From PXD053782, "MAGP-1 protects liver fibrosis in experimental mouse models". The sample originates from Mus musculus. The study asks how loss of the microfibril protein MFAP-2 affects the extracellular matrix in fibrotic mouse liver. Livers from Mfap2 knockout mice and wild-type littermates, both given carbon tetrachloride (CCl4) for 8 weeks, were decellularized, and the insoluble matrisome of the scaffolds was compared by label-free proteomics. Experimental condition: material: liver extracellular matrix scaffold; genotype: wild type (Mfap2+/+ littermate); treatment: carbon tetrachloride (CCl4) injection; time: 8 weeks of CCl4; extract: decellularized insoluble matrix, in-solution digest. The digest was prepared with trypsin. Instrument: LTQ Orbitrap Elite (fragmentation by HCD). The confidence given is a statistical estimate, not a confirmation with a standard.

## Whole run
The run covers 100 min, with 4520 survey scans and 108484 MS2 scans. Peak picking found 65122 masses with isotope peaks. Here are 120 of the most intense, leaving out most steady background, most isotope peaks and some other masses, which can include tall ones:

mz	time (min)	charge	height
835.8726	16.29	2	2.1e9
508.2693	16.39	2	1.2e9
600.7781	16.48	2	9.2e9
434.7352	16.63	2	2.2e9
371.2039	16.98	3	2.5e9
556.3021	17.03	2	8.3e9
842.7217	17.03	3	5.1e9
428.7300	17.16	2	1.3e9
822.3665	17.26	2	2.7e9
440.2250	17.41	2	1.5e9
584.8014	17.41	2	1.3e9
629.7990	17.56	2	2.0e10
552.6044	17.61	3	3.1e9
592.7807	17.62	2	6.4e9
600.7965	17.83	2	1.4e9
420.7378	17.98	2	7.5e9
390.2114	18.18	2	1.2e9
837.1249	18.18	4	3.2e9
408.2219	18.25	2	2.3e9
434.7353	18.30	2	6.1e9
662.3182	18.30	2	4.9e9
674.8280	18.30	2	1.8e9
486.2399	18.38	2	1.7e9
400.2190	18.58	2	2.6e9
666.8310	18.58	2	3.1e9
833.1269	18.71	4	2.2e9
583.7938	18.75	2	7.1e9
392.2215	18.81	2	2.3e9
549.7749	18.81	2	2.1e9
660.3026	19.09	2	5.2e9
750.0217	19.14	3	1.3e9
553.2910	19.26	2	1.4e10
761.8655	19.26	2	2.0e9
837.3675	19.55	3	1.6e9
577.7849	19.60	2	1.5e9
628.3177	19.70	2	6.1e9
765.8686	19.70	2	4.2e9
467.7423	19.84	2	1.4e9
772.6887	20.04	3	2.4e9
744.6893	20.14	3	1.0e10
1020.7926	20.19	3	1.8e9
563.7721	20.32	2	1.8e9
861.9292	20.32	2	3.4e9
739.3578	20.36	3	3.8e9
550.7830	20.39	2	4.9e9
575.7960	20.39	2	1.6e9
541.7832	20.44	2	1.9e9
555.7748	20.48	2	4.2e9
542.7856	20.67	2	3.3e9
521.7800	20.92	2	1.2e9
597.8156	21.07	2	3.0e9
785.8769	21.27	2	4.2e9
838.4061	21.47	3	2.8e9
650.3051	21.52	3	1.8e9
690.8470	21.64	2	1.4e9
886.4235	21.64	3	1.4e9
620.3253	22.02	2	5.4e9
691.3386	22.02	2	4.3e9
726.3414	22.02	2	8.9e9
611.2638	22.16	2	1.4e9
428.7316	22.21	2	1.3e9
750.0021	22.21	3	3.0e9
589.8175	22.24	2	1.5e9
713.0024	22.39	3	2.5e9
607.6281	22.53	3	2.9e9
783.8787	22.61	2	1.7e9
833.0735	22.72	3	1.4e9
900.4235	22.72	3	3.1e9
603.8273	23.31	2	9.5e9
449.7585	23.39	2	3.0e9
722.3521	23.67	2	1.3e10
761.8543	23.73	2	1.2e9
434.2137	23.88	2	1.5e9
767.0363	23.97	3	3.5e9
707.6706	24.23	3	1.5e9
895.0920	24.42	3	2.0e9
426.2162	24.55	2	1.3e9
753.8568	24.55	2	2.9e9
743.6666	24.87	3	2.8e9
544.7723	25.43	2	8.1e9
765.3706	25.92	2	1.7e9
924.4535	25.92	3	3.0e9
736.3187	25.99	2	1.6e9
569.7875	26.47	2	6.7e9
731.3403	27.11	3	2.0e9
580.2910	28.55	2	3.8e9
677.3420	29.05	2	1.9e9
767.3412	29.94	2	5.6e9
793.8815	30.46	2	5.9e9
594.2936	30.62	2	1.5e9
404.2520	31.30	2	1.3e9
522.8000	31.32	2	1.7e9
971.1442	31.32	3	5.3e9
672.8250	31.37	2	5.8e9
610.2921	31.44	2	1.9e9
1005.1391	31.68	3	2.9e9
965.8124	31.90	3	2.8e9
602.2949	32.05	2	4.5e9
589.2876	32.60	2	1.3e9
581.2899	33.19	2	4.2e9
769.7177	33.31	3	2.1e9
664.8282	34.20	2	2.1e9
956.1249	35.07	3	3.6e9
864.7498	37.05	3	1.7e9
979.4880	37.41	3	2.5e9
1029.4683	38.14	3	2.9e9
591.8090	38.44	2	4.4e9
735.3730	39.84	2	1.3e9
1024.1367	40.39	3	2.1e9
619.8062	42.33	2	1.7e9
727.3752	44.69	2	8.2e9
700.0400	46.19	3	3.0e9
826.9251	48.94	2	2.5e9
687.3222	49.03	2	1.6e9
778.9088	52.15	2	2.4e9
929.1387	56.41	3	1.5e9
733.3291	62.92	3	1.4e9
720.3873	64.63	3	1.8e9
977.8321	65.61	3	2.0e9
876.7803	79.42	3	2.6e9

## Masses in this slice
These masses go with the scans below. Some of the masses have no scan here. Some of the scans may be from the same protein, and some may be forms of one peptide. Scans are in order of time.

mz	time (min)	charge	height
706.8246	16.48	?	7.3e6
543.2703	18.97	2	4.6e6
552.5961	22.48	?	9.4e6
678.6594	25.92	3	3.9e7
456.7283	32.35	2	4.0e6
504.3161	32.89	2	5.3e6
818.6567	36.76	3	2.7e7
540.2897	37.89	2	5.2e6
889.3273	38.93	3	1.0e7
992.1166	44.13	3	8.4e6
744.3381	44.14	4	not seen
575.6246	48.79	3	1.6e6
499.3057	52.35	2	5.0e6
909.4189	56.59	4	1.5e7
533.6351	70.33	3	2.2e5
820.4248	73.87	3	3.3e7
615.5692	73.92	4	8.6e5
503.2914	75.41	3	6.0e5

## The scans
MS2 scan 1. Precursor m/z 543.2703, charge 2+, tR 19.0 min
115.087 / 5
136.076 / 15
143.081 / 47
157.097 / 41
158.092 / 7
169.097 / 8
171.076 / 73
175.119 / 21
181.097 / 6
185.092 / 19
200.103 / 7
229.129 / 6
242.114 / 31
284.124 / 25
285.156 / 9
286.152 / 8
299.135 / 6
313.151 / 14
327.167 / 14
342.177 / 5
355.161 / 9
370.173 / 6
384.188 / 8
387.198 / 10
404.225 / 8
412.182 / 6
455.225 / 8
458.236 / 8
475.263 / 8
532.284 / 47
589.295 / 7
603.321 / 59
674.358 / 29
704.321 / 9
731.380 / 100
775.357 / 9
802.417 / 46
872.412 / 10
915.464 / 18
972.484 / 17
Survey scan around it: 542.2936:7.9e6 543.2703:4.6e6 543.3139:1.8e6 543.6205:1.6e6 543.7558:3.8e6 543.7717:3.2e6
Sequences that fit: no reliable match

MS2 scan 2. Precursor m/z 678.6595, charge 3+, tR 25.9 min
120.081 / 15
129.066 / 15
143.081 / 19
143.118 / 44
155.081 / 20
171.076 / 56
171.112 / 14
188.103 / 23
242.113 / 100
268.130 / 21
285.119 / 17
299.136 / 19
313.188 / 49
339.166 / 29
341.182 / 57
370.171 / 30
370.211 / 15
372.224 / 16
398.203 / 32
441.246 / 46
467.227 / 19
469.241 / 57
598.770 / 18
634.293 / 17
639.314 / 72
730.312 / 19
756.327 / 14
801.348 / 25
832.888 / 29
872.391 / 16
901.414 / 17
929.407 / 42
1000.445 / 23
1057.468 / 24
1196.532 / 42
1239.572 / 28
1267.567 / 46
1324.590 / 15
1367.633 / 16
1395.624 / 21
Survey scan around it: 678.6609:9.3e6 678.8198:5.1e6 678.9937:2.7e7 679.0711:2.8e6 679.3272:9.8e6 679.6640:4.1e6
Sequences that fit: no reliable match

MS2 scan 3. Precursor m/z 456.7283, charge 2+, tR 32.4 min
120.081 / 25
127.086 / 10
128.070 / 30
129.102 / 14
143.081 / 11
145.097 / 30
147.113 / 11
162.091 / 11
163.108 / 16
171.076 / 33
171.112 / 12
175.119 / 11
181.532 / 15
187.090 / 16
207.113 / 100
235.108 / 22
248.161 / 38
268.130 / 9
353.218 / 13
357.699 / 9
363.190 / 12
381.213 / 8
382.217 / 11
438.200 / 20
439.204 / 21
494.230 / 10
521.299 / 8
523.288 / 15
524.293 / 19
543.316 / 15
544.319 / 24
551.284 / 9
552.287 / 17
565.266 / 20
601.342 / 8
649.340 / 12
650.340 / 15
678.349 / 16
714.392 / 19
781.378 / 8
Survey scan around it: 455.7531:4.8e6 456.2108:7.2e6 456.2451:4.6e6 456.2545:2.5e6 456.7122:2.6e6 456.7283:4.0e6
Sequences that fit: {"SFIAMDTK": "high, 99%"}
Fragment assignments:
m/z 147.113: y1
m/z 248.161: y2
m/z 363.190: y3
m/z 494.230: y4
m/z 565.266: y5
m/z 678.349: y6
m/z 235.108: b2
m/z 129.102: y1-H2O
m/z 207.113: a2
m/z 120.081: immonium F

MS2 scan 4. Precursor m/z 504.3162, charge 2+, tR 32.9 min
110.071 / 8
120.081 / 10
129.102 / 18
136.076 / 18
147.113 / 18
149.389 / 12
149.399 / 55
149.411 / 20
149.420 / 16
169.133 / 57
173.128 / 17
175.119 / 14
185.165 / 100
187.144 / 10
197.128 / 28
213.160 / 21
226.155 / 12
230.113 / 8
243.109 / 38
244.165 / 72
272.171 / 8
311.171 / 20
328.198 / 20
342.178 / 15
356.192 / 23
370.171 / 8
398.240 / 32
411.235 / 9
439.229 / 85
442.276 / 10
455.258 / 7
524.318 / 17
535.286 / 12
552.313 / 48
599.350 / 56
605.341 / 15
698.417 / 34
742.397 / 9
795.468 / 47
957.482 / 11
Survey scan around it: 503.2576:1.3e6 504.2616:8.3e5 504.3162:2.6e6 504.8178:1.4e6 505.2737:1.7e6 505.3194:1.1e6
Sequences that fit: {"LVPVNQIPK": "high, 99%"}
Fragment assignments:
m/z 147.113: y1
m/z 244.165: y2
m/z 599.350: y5
m/z 698.417: y6
m/z 795.468: y7
m/z 398.240: y7 2+
m/z 213.160: b2
m/z 129.102: y1-H2O
m/z 226.155: y2-H2O
m/z 185.165: a2
m/z 311.171: int PVN
m/z 342.178: int VNQ
m/z 356.192: int NQI
m/z 439.229: int PVNQ
m/z 455.258: int VNQI
m/z 552.313: int PVNQI
Likely also present: LTQVLNTHYVAPR (3+), giving y1 175.119, y2 272.171, y4 442.276, y5 605.341, y6 742.397, y8 957.482

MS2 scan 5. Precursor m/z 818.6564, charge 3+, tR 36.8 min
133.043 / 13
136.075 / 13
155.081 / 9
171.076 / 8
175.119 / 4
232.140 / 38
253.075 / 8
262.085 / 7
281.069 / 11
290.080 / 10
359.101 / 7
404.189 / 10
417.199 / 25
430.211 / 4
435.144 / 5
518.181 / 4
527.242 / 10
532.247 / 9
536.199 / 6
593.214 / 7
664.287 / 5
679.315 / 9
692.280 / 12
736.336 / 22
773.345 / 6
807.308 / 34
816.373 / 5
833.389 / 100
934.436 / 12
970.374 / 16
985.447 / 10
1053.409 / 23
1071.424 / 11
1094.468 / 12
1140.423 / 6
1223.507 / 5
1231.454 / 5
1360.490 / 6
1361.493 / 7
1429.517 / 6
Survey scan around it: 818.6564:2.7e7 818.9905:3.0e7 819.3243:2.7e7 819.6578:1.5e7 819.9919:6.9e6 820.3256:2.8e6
Sequences that fit: {"C(+39.99)HPGTGVDYTC(+57.02)EC(+57.02)TPGFQGDGR": "medium, 75%"}
Fragment assignments:
m/z 175.119: y1
m/z 232.140: y2
m/z 404.189: y4
m/z 532.247: y5
m/z 679.315: y6
m/z 736.336: y7
m/z 833.389: y8
m/z 417.199: y8 2+
m/z 934.436: y9
m/z 1094.468: y10
m/z 1223.507: y11
m/z 281.069: b2
m/z 435.144: b4
m/z 593.214: b6
m/z 692.280: b7
m/z 807.308: b8
m/z 970.374: b9
m/z 1071.424: b10
m/z 1231.454: b11
m/z 1360.490: b12
m/z 1140.423: b21 2+
m/z 518.181: b5-H2O
m/z 1053.409: b10-H2O
m/z 253.075: a2
m/z 664.287: a7
m/z 155.081: int PG
m/z 262.085: int TC(+57.02)
m/z 290.080: int C(+57.02)E
m/z 430.211: int PGFQ
m/z 527.242: int PGTGVD
m/z 133.043: immonium C(cam)
m/z 136.075: immonium Y
m/z 1361.493: b12 isotope

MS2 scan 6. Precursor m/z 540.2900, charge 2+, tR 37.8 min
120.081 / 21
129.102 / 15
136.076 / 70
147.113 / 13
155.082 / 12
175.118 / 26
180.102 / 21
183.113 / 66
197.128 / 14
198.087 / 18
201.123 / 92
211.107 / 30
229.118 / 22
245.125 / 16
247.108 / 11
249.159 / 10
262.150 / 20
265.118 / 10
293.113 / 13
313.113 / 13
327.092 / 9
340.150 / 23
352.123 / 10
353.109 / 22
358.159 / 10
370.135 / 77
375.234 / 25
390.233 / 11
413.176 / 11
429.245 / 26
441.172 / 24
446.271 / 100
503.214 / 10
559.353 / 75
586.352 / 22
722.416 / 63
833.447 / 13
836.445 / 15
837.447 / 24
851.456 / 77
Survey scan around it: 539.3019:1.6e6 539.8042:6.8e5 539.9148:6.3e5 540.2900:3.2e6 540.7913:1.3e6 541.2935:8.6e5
Sequences that fit: {"EVEYIALSR": "high, 99%"}
Fragment assignments:
m/z 175.118: y1
m/z 262.150: y2
m/z 375.234: y3
m/z 446.271: y4
m/z 559.353: y5
m/z 722.416: y6
m/z 851.456: y7
m/z 229.118: b2
m/z 358.159: b3
m/z 245.125: y2-NH3
m/z 429.245: y4-NH3
m/z 833.447: y7-H2O
m/z 211.107: b2-H2O
m/z 340.150: b3-H2O
m/z 503.214: b4-H2O
m/z 201.123: a2
m/z 265.118: int EY-CO
m/z 293.113: int EY
m/z 136.076: immonium Y

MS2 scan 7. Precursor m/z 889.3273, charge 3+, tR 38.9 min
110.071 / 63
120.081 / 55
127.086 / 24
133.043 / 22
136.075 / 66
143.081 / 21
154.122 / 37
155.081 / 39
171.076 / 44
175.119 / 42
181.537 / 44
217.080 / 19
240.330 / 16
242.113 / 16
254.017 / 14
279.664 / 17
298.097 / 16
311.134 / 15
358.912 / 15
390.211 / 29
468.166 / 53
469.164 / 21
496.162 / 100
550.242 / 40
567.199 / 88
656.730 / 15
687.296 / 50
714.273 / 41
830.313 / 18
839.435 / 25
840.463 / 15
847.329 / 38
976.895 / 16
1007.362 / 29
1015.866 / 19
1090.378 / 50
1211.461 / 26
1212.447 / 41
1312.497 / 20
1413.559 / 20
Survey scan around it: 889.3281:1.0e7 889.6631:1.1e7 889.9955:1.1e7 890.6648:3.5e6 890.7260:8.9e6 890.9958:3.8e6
Sequences that fit: {"C(+57.02)SQ(-17.03)HAFC(+57.02)TDYTTGFC(+57.02)C(+57.02)HC(+57.02)QSR": "medium, 70%"}
Fragment assignments:
m/z 175.119: y1
m/z 390.211: y3
m/z 550.242: y4
m/z 687.296: y5
m/z 847.329: y6
m/z 1007.362: y7
m/z 1211.461: y9
m/z 1312.497: y10
m/z 1413.559: y11
m/z 496.162: b4
m/z 567.199: b5
m/z 714.273: b6
m/z 1090.378: b9
m/z 830.313: b14 2+
m/z 133.043: a1
m/z 468.166: a4
m/z 217.080: int TD
m/z 298.097: int C(+57.02)H
m/z 110.071: immonium H
m/z 120.081: immonium F
m/z 136.075: immonium Y

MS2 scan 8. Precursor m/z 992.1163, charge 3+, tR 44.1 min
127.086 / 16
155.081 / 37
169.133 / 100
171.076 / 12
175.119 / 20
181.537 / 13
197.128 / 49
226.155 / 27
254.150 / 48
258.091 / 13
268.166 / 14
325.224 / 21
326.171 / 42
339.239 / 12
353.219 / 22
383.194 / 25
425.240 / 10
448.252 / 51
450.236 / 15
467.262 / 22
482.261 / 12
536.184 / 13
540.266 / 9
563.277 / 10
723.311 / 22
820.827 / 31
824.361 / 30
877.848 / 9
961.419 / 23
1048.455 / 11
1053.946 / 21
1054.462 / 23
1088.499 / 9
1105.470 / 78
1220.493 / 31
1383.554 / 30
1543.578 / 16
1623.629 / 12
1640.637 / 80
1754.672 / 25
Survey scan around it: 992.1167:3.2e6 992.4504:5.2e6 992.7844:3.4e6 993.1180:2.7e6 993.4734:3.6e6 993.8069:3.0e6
Sequences that fit: {"IGPVEVDSAPVGVNPC(+57.02)YDGSHTC(+57.02)DTTAR": "high, 99%"}
Fragment assignments:
m/z 175.119: y1
m/z 448.252: y4
m/z 563.277: y5
m/z 723.311: y6
m/z 824.361: y7
m/z 961.419: y8
m/z 1048.455: y9
m/z 1105.470: y10
m/z 1220.493: y11
m/z 1383.554: y12
m/z 1543.578: y13
m/z 1640.637: y14
m/z 820.827: y14 2+
m/z 1754.672: y15
m/z 877.848: y15 2+
m/z 1053.946: y19 2+
m/z 268.166: b3
m/z 1623.629: y14-NH3
m/z 127.086: int GP-CO
m/z 155.081: int GP
m/z 169.133: int PV-CO
m/z 197.128: int PV
m/z 254.150: int GPV
m/z 258.091: int PC(+57.02)
m/z 326.171: int PVE
m/z 353.219: int PVGV
m/z 383.194: int GPVE
m/z 425.240: int PVEV
m/z 467.262: int PVGVN
m/z 536.184: int PC(+57.02)YD
m/z 540.266: int PVEVD

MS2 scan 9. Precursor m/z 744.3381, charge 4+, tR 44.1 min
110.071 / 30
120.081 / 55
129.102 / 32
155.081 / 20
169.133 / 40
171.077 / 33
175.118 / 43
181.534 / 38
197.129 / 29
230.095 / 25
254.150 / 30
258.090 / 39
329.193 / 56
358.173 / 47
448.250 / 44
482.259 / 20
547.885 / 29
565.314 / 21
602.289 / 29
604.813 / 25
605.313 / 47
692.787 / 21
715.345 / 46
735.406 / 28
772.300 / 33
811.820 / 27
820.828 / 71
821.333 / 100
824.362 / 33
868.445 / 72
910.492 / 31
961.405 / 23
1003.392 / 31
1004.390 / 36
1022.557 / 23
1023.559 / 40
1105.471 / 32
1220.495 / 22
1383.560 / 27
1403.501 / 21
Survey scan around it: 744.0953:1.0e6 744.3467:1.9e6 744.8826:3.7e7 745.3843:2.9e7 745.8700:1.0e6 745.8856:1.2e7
Same neutral mass as scan 8, in a different charge state and at about the same time. Shared peaks include that scan's y1, y4, y7, y8, y10, y11, y12 and y14 2+.
Sequences that fit: {"IGPVEVDSAPVGVNPC(+57.02)YDGSHTC(+57.02)DTTAR": "fairly high, 90%"}
Fragment assignments:
m/z 175.118: y1
m/z 448.250: y4
m/z 824.362: y7
m/z 961.405: y8
m/z 1105.471: y10
m/z 1220.495: y11
m/z 1383.560: y12
m/z 772.300: y13 2+
m/z 820.828: y14 2+
m/z 868.445: b9
m/z 329.193: y3-H2O
m/z 811.820: y14-H2O 2+
m/z 254.150: int GPV
m/z 110.071: immonium H
m/z 821.333: y14 2+ isotope

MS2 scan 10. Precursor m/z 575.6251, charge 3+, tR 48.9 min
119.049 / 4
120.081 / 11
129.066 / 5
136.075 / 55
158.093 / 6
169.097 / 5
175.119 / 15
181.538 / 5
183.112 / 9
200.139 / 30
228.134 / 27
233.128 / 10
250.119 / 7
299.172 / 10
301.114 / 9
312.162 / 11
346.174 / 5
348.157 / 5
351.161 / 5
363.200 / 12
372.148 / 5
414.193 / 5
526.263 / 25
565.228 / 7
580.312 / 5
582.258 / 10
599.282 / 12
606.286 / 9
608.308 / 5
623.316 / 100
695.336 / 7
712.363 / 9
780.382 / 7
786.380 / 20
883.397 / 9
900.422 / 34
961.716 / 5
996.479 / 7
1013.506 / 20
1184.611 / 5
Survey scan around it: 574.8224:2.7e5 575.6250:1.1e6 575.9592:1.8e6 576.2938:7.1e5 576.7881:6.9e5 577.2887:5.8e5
Sequences that fit: {"NLADQGIINYPYSTR": "high, 99%"}
Fragment assignments:
m/z 175.119: y1
m/z 363.200: y3
m/z 526.263: y4
m/z 623.316: y5
m/z 312.162: y5 2+
m/z 786.380: y6
m/z 900.422: y7
m/z 1013.506: y8
m/z 228.134: b2
m/z 299.172: b3
m/z 599.282: b6
m/z 712.363: b7
m/z 158.093: y1-NH3
m/z 346.174: y3-NH3
m/z 606.286: y5-NH3
m/z 883.397: y7-NH3
m/z 996.479: y8-NH3
m/z 582.258: b6-NH3
m/z 695.336: b7-NH3
m/z 200.139: a2
m/z 301.114: int DQG
m/z 348.157: int PYS
m/z 136.075: immonium Y

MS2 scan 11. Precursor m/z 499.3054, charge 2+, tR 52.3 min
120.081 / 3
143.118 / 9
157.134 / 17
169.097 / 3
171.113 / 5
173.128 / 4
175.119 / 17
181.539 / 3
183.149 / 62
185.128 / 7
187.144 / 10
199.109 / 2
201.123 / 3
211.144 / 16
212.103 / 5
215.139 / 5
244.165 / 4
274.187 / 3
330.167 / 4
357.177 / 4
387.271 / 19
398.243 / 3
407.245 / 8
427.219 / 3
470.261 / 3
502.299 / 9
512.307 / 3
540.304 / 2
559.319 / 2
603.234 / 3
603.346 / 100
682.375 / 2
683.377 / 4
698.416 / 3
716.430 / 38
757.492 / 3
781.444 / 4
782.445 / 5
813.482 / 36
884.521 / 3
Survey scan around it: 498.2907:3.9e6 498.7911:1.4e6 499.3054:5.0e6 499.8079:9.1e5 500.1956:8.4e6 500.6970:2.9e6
Sequences that fit: {"LAPITDLVR": "high, 99%"}
Fragment assignments:
m/z 175.119: y1
m/z 274.187: y2
m/z 387.271: y3
m/z 502.299: y4
m/z 603.346: y5
m/z 716.430: y6
m/z 813.482: y7
m/z 407.245: y7 2+
m/z 884.521: y8
m/z 185.128: b2
m/z 698.416: y6-H2O
m/z 398.243: y7-H2O 2+
m/z 157.134: a2
m/z 169.097: int AP
m/z 183.149: int PI-CO
m/z 187.144: int IT-CO
m/z 211.144: int PI
m/z 215.139: int IT
m/z 330.167: int ITD
m/z 427.219: int PITD
m/z 540.304: int PITDL

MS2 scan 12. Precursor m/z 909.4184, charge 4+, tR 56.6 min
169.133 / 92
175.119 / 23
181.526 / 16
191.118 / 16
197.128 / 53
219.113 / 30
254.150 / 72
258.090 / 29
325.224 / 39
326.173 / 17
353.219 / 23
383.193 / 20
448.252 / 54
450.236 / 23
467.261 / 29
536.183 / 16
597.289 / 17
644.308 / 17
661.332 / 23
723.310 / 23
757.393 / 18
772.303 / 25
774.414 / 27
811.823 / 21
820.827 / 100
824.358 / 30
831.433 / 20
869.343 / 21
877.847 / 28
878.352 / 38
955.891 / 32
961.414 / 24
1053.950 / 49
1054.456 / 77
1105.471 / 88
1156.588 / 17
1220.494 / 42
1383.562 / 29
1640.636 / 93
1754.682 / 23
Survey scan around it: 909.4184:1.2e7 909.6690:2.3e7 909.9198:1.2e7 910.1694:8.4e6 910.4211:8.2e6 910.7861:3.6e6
Relative to scan 8, the neutral mass is about 660.32 Da heavier. The peaks in common include that scan's y10, y11, y12, y14, y14 2+, y15, y15 2+ and y19 2+.
Sequences that fit: {"FAVTNQIGPVEVDSAPVGVNPC(+57.02)YDGSHTC(+57.02)DTTAR": "high, 99%"}
Fragment assignments:
m/z 175.119: y1
m/z 448.252: y4
m/z 723.310: y6
m/z 824.358: y7
m/z 961.414: y8
m/z 1105.471: y10
m/z 1220.494: y11
m/z 1383.562: y12
m/z 772.303: y13 2+
m/z 1640.636: y14
m/z 820.827: y14 2+
m/z 1754.682: y15
m/z 877.847: y15 2+
m/z 955.891: y17 2+
m/z 1053.950: y19 2+
m/z 219.113: b2
m/z 661.332: b6
m/z 774.414: b7
m/z 831.433: b8
m/z 1156.588: b11
m/z 811.823: y14-H2O 2+
m/z 644.308: b6-NH3
m/z 757.393: b7-NH3
m/z 191.118: a2
m/z 169.133: int PV-CO
m/z 197.128: int PV
m/z 254.150: int GPV
m/z 258.090: int PC(+57.02)
m/z 326.173: int PVE
m/z 353.219: int PVGV
m/z 383.193: int GPVE
m/z 467.261: int PVGVN
m/z 536.183: int PC(+57.02)YD
m/z 878.352: y15 2+ isotope
m/z 1054.456: y19 2+ isotope

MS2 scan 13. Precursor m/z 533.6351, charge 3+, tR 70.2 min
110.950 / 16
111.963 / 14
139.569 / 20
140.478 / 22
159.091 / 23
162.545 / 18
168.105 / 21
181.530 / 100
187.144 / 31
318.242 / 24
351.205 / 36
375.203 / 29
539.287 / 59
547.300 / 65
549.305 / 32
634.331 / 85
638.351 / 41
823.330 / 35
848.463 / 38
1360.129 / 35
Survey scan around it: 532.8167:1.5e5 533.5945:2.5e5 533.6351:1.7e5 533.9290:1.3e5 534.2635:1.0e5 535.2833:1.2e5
Sequences that fit: {"PVVQDVLTISPFQR": "fairly high, 90%"}
Fragment assignments:
m/z 547.300: y4
m/z 634.331: y5
m/z 848.463: y7
m/z 539.287: b5
m/z 638.351: b6

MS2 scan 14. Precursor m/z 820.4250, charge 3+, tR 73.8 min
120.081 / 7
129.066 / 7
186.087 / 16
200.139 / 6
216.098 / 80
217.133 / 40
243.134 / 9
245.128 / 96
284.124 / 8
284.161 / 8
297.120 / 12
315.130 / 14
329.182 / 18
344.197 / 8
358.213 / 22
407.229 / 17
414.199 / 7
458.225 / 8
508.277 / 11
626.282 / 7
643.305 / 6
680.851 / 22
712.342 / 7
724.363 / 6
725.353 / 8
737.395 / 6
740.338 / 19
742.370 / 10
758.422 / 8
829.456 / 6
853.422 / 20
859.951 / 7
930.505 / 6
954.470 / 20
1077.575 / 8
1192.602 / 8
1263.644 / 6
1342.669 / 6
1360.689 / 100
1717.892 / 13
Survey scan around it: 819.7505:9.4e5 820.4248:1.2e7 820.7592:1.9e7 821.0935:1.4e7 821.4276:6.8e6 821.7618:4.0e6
Sequences that fit: {"TNIEGQVPFIPAN(+0.98)FTAHITPYK": "high, 99%"}
Fragment assignments:
m/z 407.229: y3
m/z 508.277: y4
m/z 758.422: y6
m/z 829.456: y7
m/z 930.505: y8
m/z 1077.575: y9
m/z 1192.602: y10
m/z 1263.644: y11
m/z 1360.689: y12
m/z 680.851: y12 2+
m/z 737.395: y13 2+
m/z 1717.892: y15
m/z 216.098: b2
m/z 329.182: b3
m/z 458.225: b4
m/z 643.305: b6
m/z 742.370: b7
m/z 1342.669: y12-H2O
m/z 626.282: b6-NH3
m/z 724.363: b7-H2O
m/z 725.353: b7-NH3
m/z 186.087: int GQ
m/z 217.133: int PF-CO
m/z 243.134: int IE
m/z 245.128: int PF
m/z 284.124: int PAN(+0.98)
m/z 297.120: int EGQ-H2O
m/z 315.130: int EGQ
m/z 344.197: int VPF
m/z 358.213: int PFI
m/z 414.199: int NIEG
m/z 120.081: immonium F

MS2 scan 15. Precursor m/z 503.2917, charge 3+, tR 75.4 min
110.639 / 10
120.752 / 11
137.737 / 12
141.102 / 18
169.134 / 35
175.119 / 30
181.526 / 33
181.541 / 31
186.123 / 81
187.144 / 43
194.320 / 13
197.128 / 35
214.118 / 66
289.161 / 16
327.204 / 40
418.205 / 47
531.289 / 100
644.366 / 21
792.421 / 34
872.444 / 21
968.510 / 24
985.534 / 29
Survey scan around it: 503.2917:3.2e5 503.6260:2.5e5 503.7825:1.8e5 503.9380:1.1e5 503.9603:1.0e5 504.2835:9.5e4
Sequences that fit: {"NVLPVLNNLLENR": "high, 99%"}
Fragment assignments:
m/z 175.119: y1
m/z 289.161: y2
m/z 418.205: y3
m/z 531.289: y4
m/z 644.366: y5
m/z 872.444: y7
m/z 985.534: y8
m/z 214.118: b2
m/z 327.204: b3
m/z 968.510: y8-NH3
m/z 186.123: a2
m/z 169.134: int PV-CO
m/z 197.128: int PV

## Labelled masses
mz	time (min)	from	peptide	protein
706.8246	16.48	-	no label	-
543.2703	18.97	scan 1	no label	-
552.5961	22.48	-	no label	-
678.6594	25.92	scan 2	no label	-
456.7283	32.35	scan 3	SFIAMDTK	Vwa8
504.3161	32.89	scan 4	LVPVNQIPK	Vwa8
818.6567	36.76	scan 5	C(+39.99)HPGTGVDYTC(+57.02)EC(+57.02)TPGFQGDGR (uncertain)	Nid2, if the peptide is right
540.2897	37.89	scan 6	EVEYIALSR	Vwa8
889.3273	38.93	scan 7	C(+57.02)SQ(-17.03)HAFC(+57.02)TDYTTGFC(+57.02)C(+57.02)HC(+57.02)QSR (uncertain)	Nid2, if the peptide is right
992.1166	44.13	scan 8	IGPVEVDSAPVGVNPC(+57.02)YDGSHTC(+57.02)DTTAR	Nid2
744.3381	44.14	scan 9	IGPVEVDSAPVGVNPC(+57.02)YDGSHTC(+57.02)DTTAR	Nid2
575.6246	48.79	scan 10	NLADQGIINYPYSTR	Vwa8
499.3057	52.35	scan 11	LAPITDLVR	C6
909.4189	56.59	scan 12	FAVTNQIGPVEVDSAPVGVNPC(+57.02)YDGSHTC(+57.02)DTTAR	Nid2
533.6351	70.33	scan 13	PVVQDVLTISPFQR	C6
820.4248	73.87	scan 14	TNIEGQVPFIPAN(+0.98)FTAHITPYK	Nid2
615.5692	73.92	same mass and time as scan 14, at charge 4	TNIEGQVPFIPAN(+0.98)FTAHITPYK	Nid2
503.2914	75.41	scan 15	NVLPVLNNLLENR	Vwa8

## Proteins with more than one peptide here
- Scans 3, 4, 6, 10 and 15: 5 peptides of von Willebrand factor A domain-containing protein 8 (Vwa8, Q8CC88). These scans cover residues 129-137, 183-195, 963-977, 1772-1780 and 1880-1887 of its 1905 residues.
- Scans 8, 9, 12 and 14: 3 peptides of Nidogen-2 (Nid2, O88322). These scans cover residues 669-690 and 765-798 of its 1403 residues. Scans 5 and 7 may belong here too.
- Scans 11 and 13: 2 peptides of Complement component C6 (C6, E9Q6D8). These scans cover residues 487-495 and 707-720 of its 934 residues.